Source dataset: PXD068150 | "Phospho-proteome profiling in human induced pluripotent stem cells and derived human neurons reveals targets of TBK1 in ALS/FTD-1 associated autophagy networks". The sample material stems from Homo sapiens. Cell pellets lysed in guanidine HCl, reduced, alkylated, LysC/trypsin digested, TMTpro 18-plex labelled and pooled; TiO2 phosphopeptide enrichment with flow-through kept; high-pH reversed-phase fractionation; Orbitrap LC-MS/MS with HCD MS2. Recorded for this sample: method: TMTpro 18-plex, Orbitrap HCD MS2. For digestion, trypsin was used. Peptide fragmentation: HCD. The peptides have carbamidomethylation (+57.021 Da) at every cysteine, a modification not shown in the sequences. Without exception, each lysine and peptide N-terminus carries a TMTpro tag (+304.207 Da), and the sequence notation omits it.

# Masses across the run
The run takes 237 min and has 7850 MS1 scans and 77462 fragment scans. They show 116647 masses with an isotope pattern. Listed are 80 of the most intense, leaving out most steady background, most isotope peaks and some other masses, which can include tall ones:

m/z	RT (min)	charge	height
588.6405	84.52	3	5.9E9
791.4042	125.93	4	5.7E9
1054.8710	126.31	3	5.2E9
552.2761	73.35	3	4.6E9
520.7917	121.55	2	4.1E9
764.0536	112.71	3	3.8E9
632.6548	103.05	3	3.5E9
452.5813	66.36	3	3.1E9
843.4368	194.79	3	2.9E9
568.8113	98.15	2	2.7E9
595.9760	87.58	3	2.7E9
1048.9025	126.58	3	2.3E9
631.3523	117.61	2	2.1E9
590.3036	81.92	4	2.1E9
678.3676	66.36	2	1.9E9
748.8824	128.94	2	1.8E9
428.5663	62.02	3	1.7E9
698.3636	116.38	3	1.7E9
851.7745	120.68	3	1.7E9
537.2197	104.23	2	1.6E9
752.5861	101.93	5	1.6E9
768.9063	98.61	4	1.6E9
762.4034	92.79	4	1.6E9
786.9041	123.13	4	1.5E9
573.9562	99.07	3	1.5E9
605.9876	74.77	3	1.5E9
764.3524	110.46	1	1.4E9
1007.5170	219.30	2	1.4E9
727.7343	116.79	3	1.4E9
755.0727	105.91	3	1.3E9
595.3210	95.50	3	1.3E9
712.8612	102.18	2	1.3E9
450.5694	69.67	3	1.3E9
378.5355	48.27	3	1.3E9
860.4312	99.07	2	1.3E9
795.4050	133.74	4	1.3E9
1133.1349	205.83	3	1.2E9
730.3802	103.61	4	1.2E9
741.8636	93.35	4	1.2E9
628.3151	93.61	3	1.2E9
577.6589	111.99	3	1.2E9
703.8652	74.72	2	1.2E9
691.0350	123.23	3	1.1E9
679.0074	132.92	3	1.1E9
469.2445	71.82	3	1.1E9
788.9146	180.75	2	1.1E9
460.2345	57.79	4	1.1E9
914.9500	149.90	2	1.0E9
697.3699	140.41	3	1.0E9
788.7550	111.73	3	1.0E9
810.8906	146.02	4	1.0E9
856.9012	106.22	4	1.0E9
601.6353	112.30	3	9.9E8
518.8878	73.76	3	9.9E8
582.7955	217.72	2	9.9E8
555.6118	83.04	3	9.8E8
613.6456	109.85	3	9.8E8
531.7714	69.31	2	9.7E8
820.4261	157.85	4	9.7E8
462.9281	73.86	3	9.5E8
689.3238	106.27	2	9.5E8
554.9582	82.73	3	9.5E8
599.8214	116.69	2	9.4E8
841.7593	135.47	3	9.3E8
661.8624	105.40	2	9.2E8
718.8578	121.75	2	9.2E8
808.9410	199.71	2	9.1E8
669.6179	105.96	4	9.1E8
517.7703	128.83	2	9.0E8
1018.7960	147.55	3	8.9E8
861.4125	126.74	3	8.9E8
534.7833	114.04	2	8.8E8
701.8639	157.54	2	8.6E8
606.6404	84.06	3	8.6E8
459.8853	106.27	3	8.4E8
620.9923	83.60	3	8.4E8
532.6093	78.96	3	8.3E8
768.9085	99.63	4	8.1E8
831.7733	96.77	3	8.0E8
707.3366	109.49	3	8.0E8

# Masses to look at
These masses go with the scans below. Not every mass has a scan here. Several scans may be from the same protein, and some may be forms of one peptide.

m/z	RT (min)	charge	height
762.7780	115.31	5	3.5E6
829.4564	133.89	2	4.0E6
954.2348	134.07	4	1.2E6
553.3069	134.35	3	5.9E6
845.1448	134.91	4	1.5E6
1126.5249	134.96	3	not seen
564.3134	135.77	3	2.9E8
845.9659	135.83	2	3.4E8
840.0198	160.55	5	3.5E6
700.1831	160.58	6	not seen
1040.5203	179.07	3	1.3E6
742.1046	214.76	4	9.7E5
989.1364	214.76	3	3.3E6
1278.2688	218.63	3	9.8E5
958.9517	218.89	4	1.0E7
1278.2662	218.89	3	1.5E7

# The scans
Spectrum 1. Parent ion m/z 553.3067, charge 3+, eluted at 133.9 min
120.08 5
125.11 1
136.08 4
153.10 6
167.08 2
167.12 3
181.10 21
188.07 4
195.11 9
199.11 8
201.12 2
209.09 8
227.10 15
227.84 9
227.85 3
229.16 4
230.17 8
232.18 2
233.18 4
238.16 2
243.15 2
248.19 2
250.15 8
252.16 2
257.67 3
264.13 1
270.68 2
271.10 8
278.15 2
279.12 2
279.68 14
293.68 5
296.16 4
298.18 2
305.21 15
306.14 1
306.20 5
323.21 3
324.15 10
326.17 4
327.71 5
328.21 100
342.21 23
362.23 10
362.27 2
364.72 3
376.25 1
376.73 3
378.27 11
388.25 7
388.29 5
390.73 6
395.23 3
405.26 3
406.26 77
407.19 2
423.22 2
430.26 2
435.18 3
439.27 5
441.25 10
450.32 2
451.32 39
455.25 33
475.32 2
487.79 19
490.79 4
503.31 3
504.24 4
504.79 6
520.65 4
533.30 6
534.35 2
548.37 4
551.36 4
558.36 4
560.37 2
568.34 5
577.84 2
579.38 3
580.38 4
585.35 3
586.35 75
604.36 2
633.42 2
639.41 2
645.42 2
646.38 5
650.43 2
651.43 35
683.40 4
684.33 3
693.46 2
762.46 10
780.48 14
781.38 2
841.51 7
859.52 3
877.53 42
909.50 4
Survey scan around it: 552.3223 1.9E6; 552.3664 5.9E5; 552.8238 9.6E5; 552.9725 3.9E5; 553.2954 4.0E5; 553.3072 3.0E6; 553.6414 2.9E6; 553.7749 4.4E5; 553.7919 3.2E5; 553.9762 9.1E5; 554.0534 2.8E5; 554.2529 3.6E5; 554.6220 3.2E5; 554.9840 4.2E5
Proposed peptides:
1) TPT(+79.97)PPEVTK | 0.99
Protein: Spindle and kinetochore-associated protein 3 (SKA3, Q8IX90)
Peaks accounted for:
167.12 int(PP-CO)
195.11 int(PP)
199.11 int(PE-CO)
201.12 int(VT)
209.09 int(PE-H2O)
227.10 int(PE)
305.21 tag ion
306.14 int(PPE-H2O)
324.15 int(PPE)
326.17 int(PEV)
378.27 a_1
406.26 b_1
423.22 int(PPEV)
430.26 y_5-H2O++
439.27 y_5++
451.32 y_1
475.32 a_2
487.79 y_6++
503.31 b_2
520.65 prec-H3PO4+++
534.35 y_2-H2O
577.84 y_8-H3PO4++
586.35 b_3-H3PO4
633.42 y_3-H2O
651.43 y_3
683.40 b_4-H3PO4
684.33 b_3
762.46 y_4-H2O
780.48 y_4
781.38 b_4
859.52 y_5-H2O
877.53 y_5
909.50 b_6-H3PO4

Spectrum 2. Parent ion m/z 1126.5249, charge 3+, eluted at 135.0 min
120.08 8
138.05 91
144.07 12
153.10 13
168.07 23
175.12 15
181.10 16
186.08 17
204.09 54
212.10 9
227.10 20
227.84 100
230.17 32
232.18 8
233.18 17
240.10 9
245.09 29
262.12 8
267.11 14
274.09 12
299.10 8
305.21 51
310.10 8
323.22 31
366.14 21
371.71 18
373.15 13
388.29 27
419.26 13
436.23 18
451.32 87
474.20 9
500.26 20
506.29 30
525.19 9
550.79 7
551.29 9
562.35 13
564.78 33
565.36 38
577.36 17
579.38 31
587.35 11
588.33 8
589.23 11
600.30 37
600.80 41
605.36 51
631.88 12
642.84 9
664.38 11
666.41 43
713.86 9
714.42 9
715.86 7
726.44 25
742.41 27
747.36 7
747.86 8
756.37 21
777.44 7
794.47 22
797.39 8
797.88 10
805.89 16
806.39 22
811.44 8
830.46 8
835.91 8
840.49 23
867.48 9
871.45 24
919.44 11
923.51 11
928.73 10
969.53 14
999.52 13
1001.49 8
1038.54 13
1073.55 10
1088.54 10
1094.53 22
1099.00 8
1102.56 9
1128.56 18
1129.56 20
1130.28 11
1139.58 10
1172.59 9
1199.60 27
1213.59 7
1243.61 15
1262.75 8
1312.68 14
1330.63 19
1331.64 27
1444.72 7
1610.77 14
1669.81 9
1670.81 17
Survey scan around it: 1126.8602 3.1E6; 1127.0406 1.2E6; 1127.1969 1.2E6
Proposed peptides:
1) NSVHEQEAINS(+79.97)DPELSNCENFQK | 0.99
Protein: Spindle and kinetochore-associated protein 3 (SKA3, Q8IX90)
Peaks accounted for:
120.08 F immonium
305.21 tag ion
371.71 b_4++
419.26 b_1
436.23 b_5++
451.32 y_1
500.26 b_6++
506.29 b_2
562.35 y_2-NH3
564.78 b_7++
577.36 a_3
579.38 y_2
587.35 b_3-H2O
588.33 b_3-NH3
600.30 b_8++
600.80 b_8++ isotope
605.36 b_3
713.86 b_10++
714.42 a_4
726.44 y_3
742.41 b_4
805.89 b_12-H3PO4++
806.39 b_12-H3PO4++ isotope
840.49 y_4
871.45 b_5
969.53 y_5
999.52 b_6
1128.56 b_7
1129.56 y_6
1199.60 b_8
1243.61 y_7
1312.68 b_9
1330.63 y_8
1331.64 y_8 isotope
1610.77 b_12-H3PO4
1669.81 y_11
1670.81 y_11 isotope

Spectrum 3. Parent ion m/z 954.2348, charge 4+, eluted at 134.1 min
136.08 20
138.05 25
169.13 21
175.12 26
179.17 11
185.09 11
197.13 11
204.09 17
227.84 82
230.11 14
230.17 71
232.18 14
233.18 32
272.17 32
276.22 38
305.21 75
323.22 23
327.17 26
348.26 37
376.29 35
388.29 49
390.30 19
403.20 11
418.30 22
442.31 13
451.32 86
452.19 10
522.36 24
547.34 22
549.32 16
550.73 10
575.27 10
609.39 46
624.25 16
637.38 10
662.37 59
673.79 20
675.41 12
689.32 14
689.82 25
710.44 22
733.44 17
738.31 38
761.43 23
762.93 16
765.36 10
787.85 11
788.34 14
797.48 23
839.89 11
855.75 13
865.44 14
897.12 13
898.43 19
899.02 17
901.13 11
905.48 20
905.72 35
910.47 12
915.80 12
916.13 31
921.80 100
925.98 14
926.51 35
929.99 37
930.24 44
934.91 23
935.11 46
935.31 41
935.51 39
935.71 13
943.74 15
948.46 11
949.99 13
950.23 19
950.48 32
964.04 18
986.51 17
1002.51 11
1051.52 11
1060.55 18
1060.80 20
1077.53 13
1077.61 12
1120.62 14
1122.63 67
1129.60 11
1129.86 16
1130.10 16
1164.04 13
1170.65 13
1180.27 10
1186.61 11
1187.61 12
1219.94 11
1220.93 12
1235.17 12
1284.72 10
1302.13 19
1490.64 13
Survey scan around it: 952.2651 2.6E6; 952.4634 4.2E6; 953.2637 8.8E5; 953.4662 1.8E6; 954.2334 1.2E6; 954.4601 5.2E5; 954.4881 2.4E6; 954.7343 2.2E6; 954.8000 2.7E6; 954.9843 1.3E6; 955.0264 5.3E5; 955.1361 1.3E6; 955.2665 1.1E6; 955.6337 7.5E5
Proposed peptides:
1) RCS(+79.97)DNTEVEVSNLENKQPVESTSAK | 0.98
Protein: Anillin (ANLN, Q9NQW6)
Peaks accounted for:
305.21 tag ion
403.20 b_4-H3PO4++
451.32 y_1
452.19 b_4++
522.36 y_2
550.73 b_6-H2O++
575.27 b_7-H3PO4++
609.39 y_3
624.25 b_7++
673.79 b_8++
675.41 int(NKQ)
689.32 b_9-H3PO4++
710.44 y_4
738.31 b_9++
787.85 b_10++
788.34 b_3
899.02 y_11++
926.51 y_6
1120.62 y_15++
1122.63 y_8

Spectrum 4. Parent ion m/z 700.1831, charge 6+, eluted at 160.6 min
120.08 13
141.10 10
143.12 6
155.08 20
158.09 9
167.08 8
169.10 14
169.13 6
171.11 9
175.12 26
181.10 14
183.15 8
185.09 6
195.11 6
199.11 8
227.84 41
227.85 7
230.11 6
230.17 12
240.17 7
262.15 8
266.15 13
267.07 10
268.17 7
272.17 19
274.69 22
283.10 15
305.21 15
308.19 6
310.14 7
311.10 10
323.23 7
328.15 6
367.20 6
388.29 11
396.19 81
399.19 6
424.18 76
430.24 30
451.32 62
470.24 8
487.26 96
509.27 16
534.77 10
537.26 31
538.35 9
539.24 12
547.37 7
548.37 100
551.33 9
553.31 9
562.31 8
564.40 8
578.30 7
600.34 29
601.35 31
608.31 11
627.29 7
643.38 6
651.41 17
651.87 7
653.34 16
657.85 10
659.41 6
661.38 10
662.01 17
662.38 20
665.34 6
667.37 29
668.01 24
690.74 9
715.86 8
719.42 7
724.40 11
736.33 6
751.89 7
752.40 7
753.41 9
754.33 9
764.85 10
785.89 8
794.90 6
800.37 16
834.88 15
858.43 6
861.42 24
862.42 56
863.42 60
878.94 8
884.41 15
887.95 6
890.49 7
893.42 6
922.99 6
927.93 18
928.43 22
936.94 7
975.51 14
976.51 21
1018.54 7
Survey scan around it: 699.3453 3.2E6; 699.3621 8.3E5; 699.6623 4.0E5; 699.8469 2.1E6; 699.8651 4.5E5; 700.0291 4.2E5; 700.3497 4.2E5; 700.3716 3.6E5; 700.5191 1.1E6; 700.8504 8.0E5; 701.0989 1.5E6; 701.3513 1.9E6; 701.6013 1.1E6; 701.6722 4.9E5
Proposed peptides:
1) TSS(+79.97)VVEEHFQASVSPTEAAPPATGDQSPGLGTQPK | 0.45
2) TS(+79.97)SVVEEHFQASVSPTEAAPPATGDQSPGLGTQPK | 0.35
3) T(+79.97)SSVVEEHFQASVSPTEAAPPATGDQSPGLGTQPK | 0.10
Protein: Zinc finger ZZ-type and EF-hand domain-containing protein 1 (ZZEF1, O43149)
Fragments explained for the first candidate:
120.08 F immonium
230.11 int(ATG)
266.15 int(APP)
268.17 int(PGL)
274.69 y_2++
305.21 tag ion
310.14 int(PTE-H2O)
328.15 int(PTE)
367.20 int(PPAT)
399.19 int(PTEA)
451.32 y_1
539.24 int(PPATGD)
548.37 y_2
551.33 y_8++
562.31 b_3-H3PO4
578.30 b_8-H3PO4++
627.29 b_8++
659.41 y_3-NH3
661.38 b_4-H3PO4
715.86 b_10-H3PO4++
764.85 b_10++
794.90 b_12-H3PO4++
800.37 b_11++
834.88 b_12-H2O++
858.43 b_5
884.41 b_13-H2O++
887.95 b_14-H3PO4++
893.42 b_13++
927.93 b_14-H2O++
928.43 b_14-NH3++
936.94 b_14++
1018.54 b_7-H3PO4

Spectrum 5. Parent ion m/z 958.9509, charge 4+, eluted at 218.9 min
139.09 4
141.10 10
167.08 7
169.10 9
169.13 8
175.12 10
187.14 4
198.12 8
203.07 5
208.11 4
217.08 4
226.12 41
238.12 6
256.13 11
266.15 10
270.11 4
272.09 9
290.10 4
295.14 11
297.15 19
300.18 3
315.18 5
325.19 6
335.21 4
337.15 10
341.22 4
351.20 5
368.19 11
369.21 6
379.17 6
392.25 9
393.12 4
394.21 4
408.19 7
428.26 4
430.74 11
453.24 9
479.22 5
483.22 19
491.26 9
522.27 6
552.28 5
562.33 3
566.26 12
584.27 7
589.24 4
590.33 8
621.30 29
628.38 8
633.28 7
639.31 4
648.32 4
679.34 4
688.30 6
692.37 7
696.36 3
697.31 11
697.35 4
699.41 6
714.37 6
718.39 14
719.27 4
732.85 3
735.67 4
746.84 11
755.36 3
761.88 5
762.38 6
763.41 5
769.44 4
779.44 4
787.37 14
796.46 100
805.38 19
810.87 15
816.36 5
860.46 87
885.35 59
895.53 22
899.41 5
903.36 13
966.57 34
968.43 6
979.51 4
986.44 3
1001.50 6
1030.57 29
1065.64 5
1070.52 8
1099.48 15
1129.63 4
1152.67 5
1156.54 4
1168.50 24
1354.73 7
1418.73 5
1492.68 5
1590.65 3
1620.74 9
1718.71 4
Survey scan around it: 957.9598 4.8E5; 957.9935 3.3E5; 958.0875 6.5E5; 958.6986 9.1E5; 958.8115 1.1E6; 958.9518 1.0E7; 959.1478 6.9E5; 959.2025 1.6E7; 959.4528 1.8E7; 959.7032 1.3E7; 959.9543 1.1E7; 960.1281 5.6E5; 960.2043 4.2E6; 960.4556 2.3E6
Proposed peptides:
1) SCS(+79.97)PSPVS(+79.97)PQVQPQAADTISDSVAVPASLLGM(+15.99)R | 0.98
Protein: Anillin (ANLN, Q9NQW6)
Peaks accounted for:
175.12 y_1
238.12 y_4-NH3++
256.13 int(PAS)
272.09 int(SDS-H2O)
290.10 int(SDS)
297.15 int(PQA)
315.18 y_3-CH4SO
325.19 int(PQV)
368.19 int(PQAA)
369.21 int(PASL)
379.17 y_3
392.25 b_1
393.12 int(S(+79.97)PQ)
428.26 y_4-CH4SO
430.74 y_8++
453.24 int(PQVQ)
483.22 int(PQAAD)
552.28 b_2
584.27 int(PQAADT)
589.24 int(PVS(+79.97)PQ)
621.30 b_3-H3PO4
628.38 y_6-CH4SO
688.30 int(PVS(+79.97)PQV)
692.37 y_6
699.41 y_7-CH4SO
719.27 b_3
763.41 y_7
796.46 y_8-CH4SO
805.38 b_5-H3PO4
860.46 y_8
885.35 b_5-H2O
895.53 y_9-CH4SO
903.36 b_5
966.57 y_10-CH4SO
1001.50 b_7-H3PO4
1030.57 y_10
1065.64 y_11-CH4SO
1099.48 b_7
1129.63 y_11
1152.67 y_12-CH4SO
1168.50 b_8-H3PO4
1354.73 y_14-CH4SO
1418.73 y_14
1492.68 b_11-H3PO4
1590.65 b_11
1620.74 b_12-H3PO4
1718.71 b_12

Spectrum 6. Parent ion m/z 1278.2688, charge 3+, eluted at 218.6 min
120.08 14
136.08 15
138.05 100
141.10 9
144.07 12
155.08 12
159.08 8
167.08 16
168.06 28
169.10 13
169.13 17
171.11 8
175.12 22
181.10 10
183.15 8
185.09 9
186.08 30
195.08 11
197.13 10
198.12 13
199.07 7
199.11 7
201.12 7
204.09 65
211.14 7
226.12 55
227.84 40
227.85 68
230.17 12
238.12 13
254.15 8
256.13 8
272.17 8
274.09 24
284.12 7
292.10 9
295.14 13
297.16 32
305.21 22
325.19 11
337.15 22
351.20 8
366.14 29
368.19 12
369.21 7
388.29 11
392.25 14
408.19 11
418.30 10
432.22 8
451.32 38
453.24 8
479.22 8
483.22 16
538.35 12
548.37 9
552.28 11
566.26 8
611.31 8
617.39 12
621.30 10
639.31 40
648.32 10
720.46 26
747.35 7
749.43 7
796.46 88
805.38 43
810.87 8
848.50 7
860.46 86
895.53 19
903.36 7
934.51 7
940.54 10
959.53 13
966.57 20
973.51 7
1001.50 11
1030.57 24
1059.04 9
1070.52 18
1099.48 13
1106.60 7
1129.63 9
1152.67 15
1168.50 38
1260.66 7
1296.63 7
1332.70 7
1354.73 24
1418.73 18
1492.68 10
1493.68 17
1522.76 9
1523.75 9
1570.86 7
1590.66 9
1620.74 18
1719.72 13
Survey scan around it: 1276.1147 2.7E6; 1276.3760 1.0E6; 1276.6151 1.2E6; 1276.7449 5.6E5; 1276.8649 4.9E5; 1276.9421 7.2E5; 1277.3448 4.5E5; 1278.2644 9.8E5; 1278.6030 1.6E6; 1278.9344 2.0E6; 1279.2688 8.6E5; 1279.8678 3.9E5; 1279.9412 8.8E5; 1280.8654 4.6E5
Same neutral mass as scan 5, in a different charge state and at about the same time. A modification may sit on another residue here, which would move the fragments between the two sites. The peaks in common include that scan's b_5, b_7, b_11, y_1, y_8, y_10, y_11 and y_14.
Proposed peptides:
1) SCSPS(+79.97)PVS(+79.97)PQVQPQAADTISDSVAVPASLLGM(+15.99)R | 0.90
Protein: Anillin (ANLN, Q9NQW6)
Peaks accounted for:
175.12 y_1
238.12 y_4-NH3++
256.13 int(PAS)
297.16 int(PQA)
305.21 tag ion
325.19 int(PQV)
368.19 int(PQAA)
369.21 int(PASL)
392.25 b_1
453.24 int(PQVQ)
483.22 int(PQAAD)
552.28 b_2
611.31 a_3
621.30 b_3-H2O
639.31 b_3
796.46 y_8-CH4SO
805.38 b_5-H3PO4
860.46 y_8
895.53 y_9-CH4SO
903.36 b_5
959.53 y_9
966.57 y_10-CH4SO
1001.50 b_7-H3PO4
1030.57 y_10
1099.48 b_7
1129.63 y_11
1152.67 y_12-CH4SO
1168.50 b_8-H3PO4
1354.73 y_14-CH4SO
1418.73 y_14
1492.68 b_11-H3PO4
1493.68 b_11-H3PO4 isotope
1590.66 b_11
1620.74 b_12-H3PO4

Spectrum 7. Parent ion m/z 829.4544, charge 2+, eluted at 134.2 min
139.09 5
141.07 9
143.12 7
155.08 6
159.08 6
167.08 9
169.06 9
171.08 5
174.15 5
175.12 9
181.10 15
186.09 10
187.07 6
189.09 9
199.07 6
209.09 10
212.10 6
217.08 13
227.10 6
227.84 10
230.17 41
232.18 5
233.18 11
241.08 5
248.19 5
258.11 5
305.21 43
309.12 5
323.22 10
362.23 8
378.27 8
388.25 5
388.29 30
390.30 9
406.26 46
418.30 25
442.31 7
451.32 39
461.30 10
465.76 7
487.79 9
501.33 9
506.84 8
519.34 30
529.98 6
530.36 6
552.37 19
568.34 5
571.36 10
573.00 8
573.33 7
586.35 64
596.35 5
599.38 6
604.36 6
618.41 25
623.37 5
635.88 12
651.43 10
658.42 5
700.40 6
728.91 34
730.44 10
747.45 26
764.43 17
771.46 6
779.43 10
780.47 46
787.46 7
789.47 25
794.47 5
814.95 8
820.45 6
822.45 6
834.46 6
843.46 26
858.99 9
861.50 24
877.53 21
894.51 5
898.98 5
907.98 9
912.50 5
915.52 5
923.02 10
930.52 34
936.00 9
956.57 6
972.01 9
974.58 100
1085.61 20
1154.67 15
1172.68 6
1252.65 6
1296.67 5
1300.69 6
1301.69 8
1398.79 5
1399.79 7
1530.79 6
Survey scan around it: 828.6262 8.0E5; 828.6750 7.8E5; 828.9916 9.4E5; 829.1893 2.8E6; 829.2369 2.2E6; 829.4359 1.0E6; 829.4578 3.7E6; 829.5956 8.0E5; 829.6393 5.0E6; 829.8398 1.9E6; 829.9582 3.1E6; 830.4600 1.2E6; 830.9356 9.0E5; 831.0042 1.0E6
Same neutral mass as scan 1, at another charge and at about the same time. Shared peaks include scan 1's b_1, y_1, y_3, y_5 and y_6++.
Proposed peptides:
1) TPT(+79.97)PPEVTK | 0.99
Protein: Spindle and kinetochore-associated protein 3 (SKA3, Q8IX90)
Peaks accounted for:
305.21 tag ion
378.27 a_1
406.26 b_1
451.32 y_1
487.79 y_6++
552.37 y_2
586.35 b_3-H3PO4
651.43 y_3
820.45 prec-H2O++
877.53 y_5
956.57 y_6-H2O
974.58 y_6
1154.67 y_8-H3PO4
1252.65 y_8

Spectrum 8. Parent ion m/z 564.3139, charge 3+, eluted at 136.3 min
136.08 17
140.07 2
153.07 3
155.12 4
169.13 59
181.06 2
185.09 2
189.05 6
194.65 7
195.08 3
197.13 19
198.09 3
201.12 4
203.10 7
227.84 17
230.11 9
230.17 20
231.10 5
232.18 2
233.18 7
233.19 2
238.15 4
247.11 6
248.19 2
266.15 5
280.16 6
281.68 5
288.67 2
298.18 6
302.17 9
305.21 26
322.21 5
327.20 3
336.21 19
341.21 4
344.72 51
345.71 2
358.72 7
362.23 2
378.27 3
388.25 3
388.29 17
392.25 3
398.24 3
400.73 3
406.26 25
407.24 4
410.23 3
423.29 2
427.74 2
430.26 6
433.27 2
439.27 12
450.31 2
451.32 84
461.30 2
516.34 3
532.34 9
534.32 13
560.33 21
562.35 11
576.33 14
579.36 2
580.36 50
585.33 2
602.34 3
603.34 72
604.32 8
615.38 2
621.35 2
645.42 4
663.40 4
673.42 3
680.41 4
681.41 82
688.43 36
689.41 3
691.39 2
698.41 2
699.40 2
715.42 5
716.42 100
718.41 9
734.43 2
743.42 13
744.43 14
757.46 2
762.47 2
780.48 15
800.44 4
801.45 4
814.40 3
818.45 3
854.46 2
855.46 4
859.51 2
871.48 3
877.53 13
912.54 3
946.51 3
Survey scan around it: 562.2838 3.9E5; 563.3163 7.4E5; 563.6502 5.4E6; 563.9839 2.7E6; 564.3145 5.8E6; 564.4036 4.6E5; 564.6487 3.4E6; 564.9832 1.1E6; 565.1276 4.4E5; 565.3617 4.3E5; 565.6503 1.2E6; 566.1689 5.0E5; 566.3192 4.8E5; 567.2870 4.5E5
Proposed peptides:
1) TQS(+79.97)LPVTEK | 0.99
Protein: Anillin (ANLN, Q9NQW6)
Peaks accounted for:
169.13 int(PV-CO)
197.13 int(PV)
201.12 int(VT)
203.10 int(TE-CO)
231.10 int(TE)
280.16 int(PVT-H2O)
281.68 y_2-H2O++
298.18 int(PVT)
305.21 tag ion
341.21 y_3++
378.27 a_1
406.26 b_1
430.26 y_5-H2O++
439.27 y_5++
451.32 y_1
534.32 b_2
562.35 y_2-H2O
580.36 y_2
603.34 b_3-H3PO4
663.40 y_3-H2O
681.41 y_3
716.42 b_4-H3PO4
762.47 y_4-H2O
780.48 y_4
814.40 b_4
859.51 y_5-H2O
877.53 y_5
912.54 b_6-H3PO4

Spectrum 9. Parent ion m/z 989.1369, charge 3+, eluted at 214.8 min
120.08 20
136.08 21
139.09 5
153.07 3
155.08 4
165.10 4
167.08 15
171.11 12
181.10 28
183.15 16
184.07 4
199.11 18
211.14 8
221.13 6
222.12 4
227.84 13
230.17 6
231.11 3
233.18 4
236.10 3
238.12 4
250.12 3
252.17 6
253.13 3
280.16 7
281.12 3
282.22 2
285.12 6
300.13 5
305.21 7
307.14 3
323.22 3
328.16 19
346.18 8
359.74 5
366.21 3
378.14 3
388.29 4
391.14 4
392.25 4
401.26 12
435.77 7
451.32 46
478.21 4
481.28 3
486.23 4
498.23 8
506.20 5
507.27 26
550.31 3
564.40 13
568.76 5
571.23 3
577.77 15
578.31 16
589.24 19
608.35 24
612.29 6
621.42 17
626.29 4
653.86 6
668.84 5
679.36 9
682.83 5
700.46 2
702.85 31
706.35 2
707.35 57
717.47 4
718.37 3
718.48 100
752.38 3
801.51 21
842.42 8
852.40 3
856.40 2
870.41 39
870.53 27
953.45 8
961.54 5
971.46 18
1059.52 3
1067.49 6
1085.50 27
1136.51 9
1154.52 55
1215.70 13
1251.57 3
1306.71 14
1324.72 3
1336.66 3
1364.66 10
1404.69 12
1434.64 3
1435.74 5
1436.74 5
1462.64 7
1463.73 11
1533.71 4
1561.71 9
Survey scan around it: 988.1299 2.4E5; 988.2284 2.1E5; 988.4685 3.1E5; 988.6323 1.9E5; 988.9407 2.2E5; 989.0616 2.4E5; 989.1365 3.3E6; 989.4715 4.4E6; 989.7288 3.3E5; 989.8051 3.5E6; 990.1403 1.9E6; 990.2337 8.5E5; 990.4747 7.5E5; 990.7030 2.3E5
Proposed peptides:
1) SDAEYTNS(+79.97)PLVPTFCT(+79.97)PGLK | 0.99
Protein: Spindle and kinetochore-associated protein 3 (SKA3, Q8IX90)
Peaks accounted for:
120.08 F immonium
136.08 Y immonium
155.08 int(PG)
171.11 int(GL)
181.10 int(PT-H2O)
183.15 int(PL-CO)
199.11 int(PT)
211.14 int(PL)
305.21 tag ion
328.16 int(PTF-H2O)
346.18 int(PTF)
359.74 y_4++
378.14 int(S(+79.97)PL)
392.25 b_1
401.26 y_5-H3PO4++
451.32 y_1
481.28 y_6-H3PO4++
506.20 int(PTFC)
507.27 b_2
550.31 a_3
564.40 y_2
578.31 b_3
621.42 y_3
653.86 y_9-H3PO4++
679.36 a_4
700.46 y_4-H2O
702.85 y_9++
707.35 b_4
718.48 y_4
752.38 y_10++
801.51 y_5-H3PO4
842.42 a_5
852.40 b_5-H2O
870.41 b_5
953.45 b_6-H2O
961.54 y_6-H3PO4
971.46 b_6
1059.52 y_6
1067.49 b_7-H2O
1085.50 b_7
1154.52 b_8-H3PO4
1251.57 b_9-H3PO4
1306.71 y_9-H3PO4
1364.66 b_10-H3PO4
1404.69 y_9
1434.64 a_10
1462.64 b_10
1463.73 b_11-H3PO4
1533.71 a_11
1561.71 b_11

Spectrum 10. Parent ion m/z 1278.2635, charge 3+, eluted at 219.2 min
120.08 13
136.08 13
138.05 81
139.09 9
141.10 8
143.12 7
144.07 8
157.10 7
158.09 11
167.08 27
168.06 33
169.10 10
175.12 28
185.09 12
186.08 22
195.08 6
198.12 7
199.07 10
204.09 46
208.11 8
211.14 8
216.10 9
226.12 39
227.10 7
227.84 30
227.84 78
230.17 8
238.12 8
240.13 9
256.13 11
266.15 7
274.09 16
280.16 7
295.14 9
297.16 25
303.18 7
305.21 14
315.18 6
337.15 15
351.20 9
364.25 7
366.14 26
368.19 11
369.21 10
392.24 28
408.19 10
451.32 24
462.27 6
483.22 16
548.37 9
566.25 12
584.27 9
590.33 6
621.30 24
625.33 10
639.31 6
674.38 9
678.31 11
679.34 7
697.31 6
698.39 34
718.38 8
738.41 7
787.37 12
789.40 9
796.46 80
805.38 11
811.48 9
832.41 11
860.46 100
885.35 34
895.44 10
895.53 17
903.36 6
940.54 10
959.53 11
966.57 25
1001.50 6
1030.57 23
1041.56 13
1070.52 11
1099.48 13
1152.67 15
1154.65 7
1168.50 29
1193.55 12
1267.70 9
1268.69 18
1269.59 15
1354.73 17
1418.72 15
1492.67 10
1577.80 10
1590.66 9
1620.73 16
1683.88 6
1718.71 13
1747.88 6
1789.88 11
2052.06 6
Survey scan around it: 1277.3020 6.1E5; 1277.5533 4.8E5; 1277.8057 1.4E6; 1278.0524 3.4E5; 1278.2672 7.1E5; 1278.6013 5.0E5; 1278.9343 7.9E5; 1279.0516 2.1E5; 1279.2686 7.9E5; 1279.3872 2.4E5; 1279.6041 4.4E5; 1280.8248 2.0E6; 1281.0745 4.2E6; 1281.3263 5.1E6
Same neutral mass as scan 5, in a different charge state and at about the same time. A modification may sit on another residue here, which would move the fragments between the two sites. Recurring here: that scan's b_5, b_7, b_11, b_12, y_1, y_8, y_10 and y_14.
Proposed peptides:
1) SCSPS(+79.97)PVS(+79.97)PQVQPQAADTISDSVAVPASLLGM(+15.99)R | 0.70
2) SCS(+79.97)PSPVS(+79.97)PQVQPQAADTISDSVAVPASLLGM(+15.99)R | 0.20
Protein: Anillin (ANLN, Q9NQW6)
Fragments explained for the first candidate:
158.09 y_1-NH3
175.12 y_1
238.12 y_4-NH3++
256.13 int(PAS)
297.16 int(PQA)
303.18 y_5++
305.21 tag ion
315.18 y_3-CH4SO
364.25 a_1
368.19 int(PQAA)
369.21 int(PASL)
392.24 b_1
483.22 int(PQAAD)
584.27 int(PQAADT)
621.30 b_3-H2O
639.31 b_3
796.46 y_8-CH4SO
805.38 b_5-H3PO4
860.46 y_8
885.35 b_5-H2O
895.53 y_9-CH4SO
903.36 b_5
959.53 y_9
966.57 y_10-CH4SO
1001.50 b_7-H3PO4
1030.57 y_10
1099.48 b_7
1152.67 y_12-CH4SO
1168.50 b_8-H3PO4
1267.70 y_13-CH4SO
1354.73 y_14-CH4SO
1418.72 y_14
1492.67 b_11-H3PO4
1590.66 b_11
1620.73 b_12-H3PO4
1683.88 y_17-CH4SO
1718.71 b_12
1747.88 y_17

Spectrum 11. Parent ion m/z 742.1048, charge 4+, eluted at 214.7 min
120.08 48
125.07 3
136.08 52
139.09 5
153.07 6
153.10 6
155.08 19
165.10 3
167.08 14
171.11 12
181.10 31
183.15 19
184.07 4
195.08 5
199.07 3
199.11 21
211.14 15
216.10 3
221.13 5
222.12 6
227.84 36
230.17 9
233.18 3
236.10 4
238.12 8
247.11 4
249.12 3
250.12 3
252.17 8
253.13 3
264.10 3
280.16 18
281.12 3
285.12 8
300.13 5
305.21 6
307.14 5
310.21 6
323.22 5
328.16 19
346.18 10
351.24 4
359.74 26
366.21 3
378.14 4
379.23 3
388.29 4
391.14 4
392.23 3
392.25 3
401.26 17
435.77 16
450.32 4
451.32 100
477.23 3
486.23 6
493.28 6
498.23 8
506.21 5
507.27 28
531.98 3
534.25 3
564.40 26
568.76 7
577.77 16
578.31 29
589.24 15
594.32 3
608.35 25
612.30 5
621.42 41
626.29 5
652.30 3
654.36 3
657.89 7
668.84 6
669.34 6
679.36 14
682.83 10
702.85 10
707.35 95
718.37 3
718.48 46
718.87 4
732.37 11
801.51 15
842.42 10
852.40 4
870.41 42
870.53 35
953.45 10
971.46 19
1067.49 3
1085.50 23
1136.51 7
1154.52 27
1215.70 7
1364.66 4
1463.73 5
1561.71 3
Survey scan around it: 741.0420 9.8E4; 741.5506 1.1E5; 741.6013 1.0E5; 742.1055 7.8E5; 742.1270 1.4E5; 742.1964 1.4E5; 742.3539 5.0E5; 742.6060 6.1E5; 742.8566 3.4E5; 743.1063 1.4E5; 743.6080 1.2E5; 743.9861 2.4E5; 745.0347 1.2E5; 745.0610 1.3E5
Same neutral mass as scan 9, in a different charge state and at about the same time. The peaks in common include scan 9's b_7, b_11, y_1, y_2, y_3, y_4, y_4++ and y_9++.
Proposed peptides:
1) SDAEYTNS(+79.97)PLVPTFCT(+79.97)PGLK | 0.98
Protein: Spindle and kinetochore-associated protein 3 (SKA3, Q8IX90)
Peaks accounted for:
120.08 F immonium
136.08 Y immonium
155.08 int(PG)
171.11 int(GL)
181.10 int(PT-H2O)
183.15 int(PL-CO)
199.11 int(PT)
211.14 int(PL)
216.10 int(TN)
221.13 int(TF-CO)
249.12 int(TF)
305.21 tag ion
310.21 int(PLV)
328.16 int(PTF-H2O)
346.18 int(PTF)
359.74 y_4++
378.14 int(S(+79.97)PL)
392.25 b_1
401.26 y_5-H3PO4++
451.32 y_1
506.21 int(PTFC)
507.27 b_2
564.40 y_2
578.31 b_3
621.42 y_3
679.36 a_4
702.85 y_9++
707.35 b_4
718.48 y_4
801.51 y_5-H3PO4
842.42 a_5
852.40 b_5-H2O
870.41 b_5
953.45 b_6-H2O
971.46 b_6
1067.49 b_7-H2O
1085.50 b_7
1154.52 b_8-H3PO4
1364.66 b_10-H3PO4
1463.73 b_11-H3PO4
1561.71 b_11

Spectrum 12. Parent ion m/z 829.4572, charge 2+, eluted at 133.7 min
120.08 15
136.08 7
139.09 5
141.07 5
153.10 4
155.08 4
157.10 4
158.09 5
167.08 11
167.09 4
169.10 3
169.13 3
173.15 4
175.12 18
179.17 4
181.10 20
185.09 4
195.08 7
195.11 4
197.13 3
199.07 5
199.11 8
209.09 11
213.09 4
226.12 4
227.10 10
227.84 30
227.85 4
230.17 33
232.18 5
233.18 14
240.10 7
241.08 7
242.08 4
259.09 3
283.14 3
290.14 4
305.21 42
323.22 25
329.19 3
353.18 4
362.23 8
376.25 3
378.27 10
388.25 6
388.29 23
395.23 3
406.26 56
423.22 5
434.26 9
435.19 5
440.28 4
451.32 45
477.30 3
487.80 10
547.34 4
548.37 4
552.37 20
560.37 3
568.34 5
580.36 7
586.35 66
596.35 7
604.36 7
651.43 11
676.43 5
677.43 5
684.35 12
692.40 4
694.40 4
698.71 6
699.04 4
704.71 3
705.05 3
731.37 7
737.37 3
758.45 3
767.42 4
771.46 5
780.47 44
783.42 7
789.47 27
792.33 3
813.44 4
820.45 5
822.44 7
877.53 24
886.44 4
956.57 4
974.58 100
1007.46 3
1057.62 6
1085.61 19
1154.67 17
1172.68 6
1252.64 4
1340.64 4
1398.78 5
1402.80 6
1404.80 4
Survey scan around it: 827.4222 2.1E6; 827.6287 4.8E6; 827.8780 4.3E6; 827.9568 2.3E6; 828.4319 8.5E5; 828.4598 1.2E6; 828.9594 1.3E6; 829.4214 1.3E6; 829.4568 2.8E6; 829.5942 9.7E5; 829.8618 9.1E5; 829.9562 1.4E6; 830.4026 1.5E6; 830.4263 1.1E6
The same neutral mass as scan 1, in a different charge state and at about the same time. The peaks in common include scan 1's b_1, y_1, y_3, y_5 and y_6++.
Proposed peptides:
1) TPT(+79.97)PPEVTK | 0.99
Protein: Spindle and kinetochore-associated protein 3 (SKA3, Q8IX90)
Peaks accounted for:
195.11 int(PP)
199.11 int(PE-CO)
209.09 int(PE-H2O)
227.10 int(PE)
305.21 tag ion
378.27 a_1
406.26 b_1
423.22 int(PPEV)
451.32 y_1
487.80 y_6++
552.37 y_2
586.35 b_3-H3PO4
651.43 y_3
820.45 prec-H2O++
877.53 y_5
956.57 y_6-H2O
974.58 y_6
1007.46 b_6
1057.62 y_7-H3PO4
1154.67 y_8-H3PO4
1252.64 y_8

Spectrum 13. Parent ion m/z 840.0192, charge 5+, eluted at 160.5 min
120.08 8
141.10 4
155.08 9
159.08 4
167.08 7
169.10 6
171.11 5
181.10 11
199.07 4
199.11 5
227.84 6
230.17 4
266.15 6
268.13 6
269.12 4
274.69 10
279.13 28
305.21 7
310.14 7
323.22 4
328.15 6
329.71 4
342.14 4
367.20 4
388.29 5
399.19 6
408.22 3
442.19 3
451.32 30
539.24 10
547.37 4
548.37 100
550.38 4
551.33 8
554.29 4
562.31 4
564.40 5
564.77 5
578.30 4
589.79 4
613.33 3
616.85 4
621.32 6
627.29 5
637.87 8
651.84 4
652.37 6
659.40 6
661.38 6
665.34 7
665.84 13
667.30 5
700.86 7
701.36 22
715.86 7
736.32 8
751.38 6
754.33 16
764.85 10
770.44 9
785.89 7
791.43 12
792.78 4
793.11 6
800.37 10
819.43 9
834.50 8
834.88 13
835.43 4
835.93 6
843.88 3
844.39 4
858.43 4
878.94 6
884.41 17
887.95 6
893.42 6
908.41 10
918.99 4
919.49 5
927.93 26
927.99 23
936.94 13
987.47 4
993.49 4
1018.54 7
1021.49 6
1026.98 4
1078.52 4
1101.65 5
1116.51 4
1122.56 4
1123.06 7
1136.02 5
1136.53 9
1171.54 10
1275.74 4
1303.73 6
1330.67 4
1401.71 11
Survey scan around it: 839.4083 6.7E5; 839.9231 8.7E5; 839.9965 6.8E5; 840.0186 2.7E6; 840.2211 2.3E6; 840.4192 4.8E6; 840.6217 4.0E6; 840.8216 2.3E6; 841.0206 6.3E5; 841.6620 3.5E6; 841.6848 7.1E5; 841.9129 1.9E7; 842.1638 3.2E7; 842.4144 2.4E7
Proposed peptides:
1) TSS(+79.97)VVEEHFQASVSPTEAAPPATGDQSPGLGTQPK | 0.50
2) TS(+79.97)SVVEEHFQASVSPTEAAPPATGDQSPGLGTQPK | 0.40
3) T(+79.97)SSVVEEHFQASVSPTEAAPPATGDQSPGLGTQPK | 0.05
Protein: Zinc finger ZZ-type and EF-hand domain-containing protein 1 (ZZEF1, O43149)
Fragments explained for the first candidate:
120.08 F immonium
141.10 int(AP-CO)
155.08 int(PG)
159.08 int(AS)
169.10 int(AP)
171.11 int(GL)
181.10 int(PT-H2O)
199.11 int(PT)
266.15 int(APP)
274.69 y_2++
305.21 tag ion
310.14 int(PTE-H2O)
328.15 int(PTE)
367.20 int(PPAT)
399.19 int(PTEA)
442.19 int(PATGD)
451.32 y_1
539.24 int(PPATGD)
548.37 y_2
551.33 y_8++
554.29 int(PGLGTQ)
562.31 b_3-H3PO4
578.30 b_8-H3PO4++
627.29 b_8++
651.84 b_9-H3PO4++
659.40 y_3-NH3
661.38 b_4-H3PO4
715.86 b_10-H3PO4++
751.38 b_11-H3PO4++
764.85 b_10++
800.37 b_11++
834.50 y_5
834.88 b_12-H2O++
843.88 b_12++
844.39 b_12++ isotope
858.43 b_5
884.41 b_13-H2O++
887.95 b_14-H3PO4++
893.42 b_13++
918.99 y_16-H2O++
919.49 y_16-NH3++
927.93 b_14-H2O++
927.99 y_16++
936.94 b_14++
987.47 b_6
1018.54 b_7-H3PO4
1026.98 b_16-H2O++
1101.65 y_8
1116.51 b_7
1122.56 b_19-H3PO4++
1123.06 b_19-H3PO4++ isotope
1136.02 b_18++
1136.53 b_18++ isotope
1171.54 b_19++

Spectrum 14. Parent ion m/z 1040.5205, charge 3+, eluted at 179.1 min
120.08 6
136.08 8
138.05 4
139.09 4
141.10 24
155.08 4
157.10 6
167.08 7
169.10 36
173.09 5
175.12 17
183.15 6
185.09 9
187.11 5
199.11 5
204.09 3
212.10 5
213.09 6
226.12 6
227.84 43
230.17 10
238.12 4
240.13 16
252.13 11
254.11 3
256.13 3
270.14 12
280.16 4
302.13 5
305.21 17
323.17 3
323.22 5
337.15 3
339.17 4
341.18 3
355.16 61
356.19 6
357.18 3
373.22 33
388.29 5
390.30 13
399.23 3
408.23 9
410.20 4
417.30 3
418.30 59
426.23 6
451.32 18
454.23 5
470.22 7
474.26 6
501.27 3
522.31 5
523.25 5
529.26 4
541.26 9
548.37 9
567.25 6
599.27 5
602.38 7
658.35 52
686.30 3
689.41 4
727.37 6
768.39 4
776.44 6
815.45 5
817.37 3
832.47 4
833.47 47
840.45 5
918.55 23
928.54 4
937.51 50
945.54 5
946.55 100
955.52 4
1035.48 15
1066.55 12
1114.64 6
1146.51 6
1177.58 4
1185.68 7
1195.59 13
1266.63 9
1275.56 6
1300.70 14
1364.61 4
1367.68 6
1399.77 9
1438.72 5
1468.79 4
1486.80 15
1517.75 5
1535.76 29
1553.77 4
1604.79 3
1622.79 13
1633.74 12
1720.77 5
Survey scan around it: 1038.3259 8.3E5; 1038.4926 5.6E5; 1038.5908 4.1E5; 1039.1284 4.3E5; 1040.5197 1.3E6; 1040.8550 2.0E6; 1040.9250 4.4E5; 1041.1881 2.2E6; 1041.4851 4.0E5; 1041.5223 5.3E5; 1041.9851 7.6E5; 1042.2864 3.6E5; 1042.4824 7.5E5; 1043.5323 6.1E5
Proposed peptides:
1) LPSSSGLPAADVSPATAEEPLS(+79.97)PSTPTR | 0.99
Protein: Zinc finger ZZ-type and EF-hand domain-containing protein 1 (ZZEF1, O43149)
Peaks accounted for:
141.10 int(PA-CO)
155.08 int(AT-H2O)
157.10 int(PS-CO)
167.08 int(PS-H2O)
169.10 int(PA)
173.09 int(AT)
175.12 y_1
185.09 int(PS)
187.11 int(VS)
199.11 int(TP)
238.12 int(SPA-H2O)
240.13 int(PAA)
252.13 int(PAT-H2O)
256.13 int(SPA)
270.14 int(PAT)
302.13 int(DVS)
305.21 tag ion
341.18 int(PATA)
355.16 int(PAAD)
356.19 y_3-NH3
357.18 int(AADV)
373.22 y_3
390.30 a_1
418.30 b_1
454.23 int(PAADV)
470.22 int(PATAE)
474.26 y_4
529.26 int(PSSSGL)
541.26 int(PAADVS)
599.27 int(PATAEE)
602.38 b_3
658.35 y_6
689.41 b_4
727.37 y_7-H3PO4
768.39 y_15-H3PO4++
776.44 b_5
815.45 b_6-H2O
817.37 y_15++
833.47 b_6
840.45 y_8-H3PO4
918.55 a_7
928.54 b_7-H2O
937.51 y_9-H3PO4
946.55 b_7
1035.48 y_9
1066.55 y_10-H3PO4
1114.64 b_9
1146.51 y_10-H2O
1185.68 b_10
1195.59 y_11-H3PO4
1266.63 y_12-H3PO4
1275.56 y_11-H2O
1300.70 b_11
1364.61 y_12
1367.68 y_13-H3PO4
1399.77 b_12
1438.72 y_14-H3PO4
1468.79 b_13-H2O
1486.80 b_13
1535.76 y_15-H3PO4
1622.79 y_16-H3PO4
1633.74 y_15
1720.77 y_16

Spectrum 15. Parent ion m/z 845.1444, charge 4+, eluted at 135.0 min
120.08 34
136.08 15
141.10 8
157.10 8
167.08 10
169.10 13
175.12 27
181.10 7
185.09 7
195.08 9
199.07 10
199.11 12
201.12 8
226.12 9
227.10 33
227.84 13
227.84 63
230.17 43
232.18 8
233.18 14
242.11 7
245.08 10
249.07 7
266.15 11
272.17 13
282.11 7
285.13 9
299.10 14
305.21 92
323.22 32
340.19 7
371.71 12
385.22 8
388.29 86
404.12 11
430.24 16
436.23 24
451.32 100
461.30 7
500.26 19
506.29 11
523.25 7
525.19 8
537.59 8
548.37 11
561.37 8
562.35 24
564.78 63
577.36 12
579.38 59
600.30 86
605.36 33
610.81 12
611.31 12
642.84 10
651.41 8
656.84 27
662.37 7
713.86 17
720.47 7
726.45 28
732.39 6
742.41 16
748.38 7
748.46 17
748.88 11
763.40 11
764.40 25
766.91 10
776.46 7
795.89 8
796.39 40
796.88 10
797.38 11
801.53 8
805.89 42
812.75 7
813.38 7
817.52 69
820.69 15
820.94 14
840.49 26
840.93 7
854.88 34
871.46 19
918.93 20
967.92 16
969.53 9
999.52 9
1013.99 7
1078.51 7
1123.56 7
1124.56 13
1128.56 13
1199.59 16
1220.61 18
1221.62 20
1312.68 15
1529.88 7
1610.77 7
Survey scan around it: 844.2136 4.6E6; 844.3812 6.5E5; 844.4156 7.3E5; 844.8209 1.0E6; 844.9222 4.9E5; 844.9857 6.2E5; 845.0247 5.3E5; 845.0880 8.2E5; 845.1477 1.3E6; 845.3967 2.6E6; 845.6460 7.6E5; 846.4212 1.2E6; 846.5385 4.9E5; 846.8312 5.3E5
Same neutral mass as scan 2, in a different charge state and at about the same time. Recurring here: that scan's b_8++, b_9, b_10++, y_1, y_2, y_3, y_4 and y_5.
Proposed peptides:
1) NSVHEQEAINS(+79.97)DPELSNCENFQK | 0.99
Protein: Spindle and kinetochore-associated protein 3 (SKA3, Q8IX90)
Peaks accounted for:
120.08 F immonium
199.11 int(PE-CO)
201.12 int(LS)
227.10 int(PE)
305.21 tag ion
340.19 int(PEL)
371.71 b_4++
404.12 int(NCE)
436.23 b_5++
451.32 y_1
500.26 b_6++
506.29 b_2
561.37 y_2-H2O
562.35 y_2-NH3
564.78 b_7++
577.36 a_3
579.38 y_2
600.30 b_8++
605.36 b_3
656.84 b_9++
713.86 b_10++
726.45 y_3
742.41 b_4
748.38 b_11-H3PO4++
748.88 b_11-H3PO4++ isotope
805.89 b_12-H3PO4++
840.49 y_4
854.88 b_12++
871.46 b_5
918.93 b_14-H3PO4++
967.92 b_14++
969.53 y_5
999.52 b_6
1128.56 b_7
1199.59 b_8
1312.68 b_9
1610.77 b_12-H3PO4

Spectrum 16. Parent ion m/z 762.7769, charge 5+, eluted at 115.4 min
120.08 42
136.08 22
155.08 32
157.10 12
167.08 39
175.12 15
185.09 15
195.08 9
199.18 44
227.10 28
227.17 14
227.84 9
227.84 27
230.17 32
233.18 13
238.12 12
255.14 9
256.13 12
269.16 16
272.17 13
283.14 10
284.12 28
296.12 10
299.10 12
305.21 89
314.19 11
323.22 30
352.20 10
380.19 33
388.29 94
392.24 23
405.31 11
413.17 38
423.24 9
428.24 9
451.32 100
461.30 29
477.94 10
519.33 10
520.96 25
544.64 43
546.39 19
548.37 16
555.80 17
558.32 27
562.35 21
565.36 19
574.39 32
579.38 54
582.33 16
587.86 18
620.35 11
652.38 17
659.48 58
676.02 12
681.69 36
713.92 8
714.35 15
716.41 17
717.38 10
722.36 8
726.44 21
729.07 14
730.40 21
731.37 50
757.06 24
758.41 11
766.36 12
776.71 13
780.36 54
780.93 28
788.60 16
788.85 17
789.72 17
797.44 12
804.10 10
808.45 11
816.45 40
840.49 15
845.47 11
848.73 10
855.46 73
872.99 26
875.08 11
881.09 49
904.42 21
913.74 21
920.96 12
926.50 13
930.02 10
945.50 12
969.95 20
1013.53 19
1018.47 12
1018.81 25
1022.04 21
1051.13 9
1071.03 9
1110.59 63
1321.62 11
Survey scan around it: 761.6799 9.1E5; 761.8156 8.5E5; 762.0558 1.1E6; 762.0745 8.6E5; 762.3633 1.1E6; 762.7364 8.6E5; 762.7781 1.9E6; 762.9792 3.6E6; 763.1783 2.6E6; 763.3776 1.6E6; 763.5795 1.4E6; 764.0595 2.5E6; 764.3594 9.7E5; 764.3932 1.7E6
Relative to scan 2, this peptide measures about 432.30 Da heavier. Shared peaks include scan 2's y_1, y_2, y_3 and y_4. Moved by the same mass, divided by the ion's charge: scan 2's b_4++ to 587.86 (b_5++ here), b_5++ to 652.38 (b_6++ here), b_6++ to 716.41 (b_7++ here), b_7++ to 780.93 (b_8++ here), b_8++ to 816.45 (b_9++ here).
Proposed peptides:
1) KNSVHEQEAINS(+79.97)DPELSNCENFQK | 0.95
Protein: Spindle and kinetochore-associated protein 3 (SKA3, Q8IX90)
Peaks accounted for:
120.08 F immonium
305.21 tag ion
392.24 b_5+++
451.32 y_1
477.94 b_7+++
519.33 b_4++
520.96 b_8+++
544.64 b_9+++
562.35 y_2-NH3
579.38 y_2
582.33 b_10+++
587.86 b_5++
620.35 b_11+++
652.38 b_6++
714.35 b_13+++
716.41 b_7++
722.36 y_9++
726.44 y_3
780.93 b_8++
789.72 b_15+++
816.45 b_9++
840.49 y_4
872.99 b_10++
930.02 b_11++
1022.04 b_13-H3PO4++
1071.03 b_13++

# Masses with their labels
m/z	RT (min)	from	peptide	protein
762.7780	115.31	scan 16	KNSVHEQEAINS(+79.97)DPELSNCENFQK	SKA3
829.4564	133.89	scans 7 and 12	TPT(+79.97)PPEVTK	SKA3
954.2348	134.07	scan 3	RCS(+79.97)DNTEVEVSNLENKQPVESTSAK	ANLN
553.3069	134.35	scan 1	TPT(+79.97)PPEVTK	SKA3
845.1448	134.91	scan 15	NSVHEQEAINS(+79.97)DPELSNCENFQK	SKA3
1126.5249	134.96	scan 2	NSVHEQEAINS(+79.97)DPELSNCENFQK	SKA3
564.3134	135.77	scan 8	TQS(+79.97)LPVTEK	ANLN
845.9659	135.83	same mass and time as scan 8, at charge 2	TQS(+79.97)LPVTEK	ANLN
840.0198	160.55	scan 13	TSS(+79.97)VVEEHFQASVSPTEAAPPATGDQSPGLGTQPK (site uncertain)	ZZEF1
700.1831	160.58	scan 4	TSS(+79.97)VVEEHFQASVSPTEAAPPATGDQSPGLGTQPK (site uncertain)	ZZEF1
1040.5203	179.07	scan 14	LPSSSGLPAADVSPATAEEPLS(+79.97)PSTPTR	ZZEF1
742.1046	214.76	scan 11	SDAEYTNS(+79.97)PLVPTFCT(+79.97)PGLK	SKA3
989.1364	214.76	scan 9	SDAEYTNS(+79.97)PLVPTFCT(+79.97)PGLK	SKA3
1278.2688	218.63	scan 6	SCSPS(+79.97)PVS(+79.97)PQVQPQAADTISDSVAVPASLLGM(+15.99)R	ANLN
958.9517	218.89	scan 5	SCS(+79.97)PSPVS(+79.97)PQVQPQAADTISDSVAVPASLLGM(+15.99)R	ANLN
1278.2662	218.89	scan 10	SCSPS(+79.97)PVS(+79.97)PQVQPQAADTISDSVAVPASLLGM(+15.99)R (site uncertain)	ANLN

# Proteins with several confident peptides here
- Scans 1, 2, 7, 9, 11, 12, 15 and 16: 4 peptides of Spindle and kinetochore-associated protein 3 (SKA3, Q8IX90). These scans cover residues 108-131, 276-295 and 358-366 of its 412 residues.
- Scans 3, 5, 6, 8 and 10: 3 peptides of Anillin (ANLN, Q9NQW6). These scans cover residues 70-127 and 483-491 of its 1124 residues.
- Scans 4, 13 and 14: 2 peptides of Zinc finger ZZ-type and EF-hand domain-containing protein 1 (ZZEF1, O43149). These scans cover residues 1462-1524 of its 2961 residues.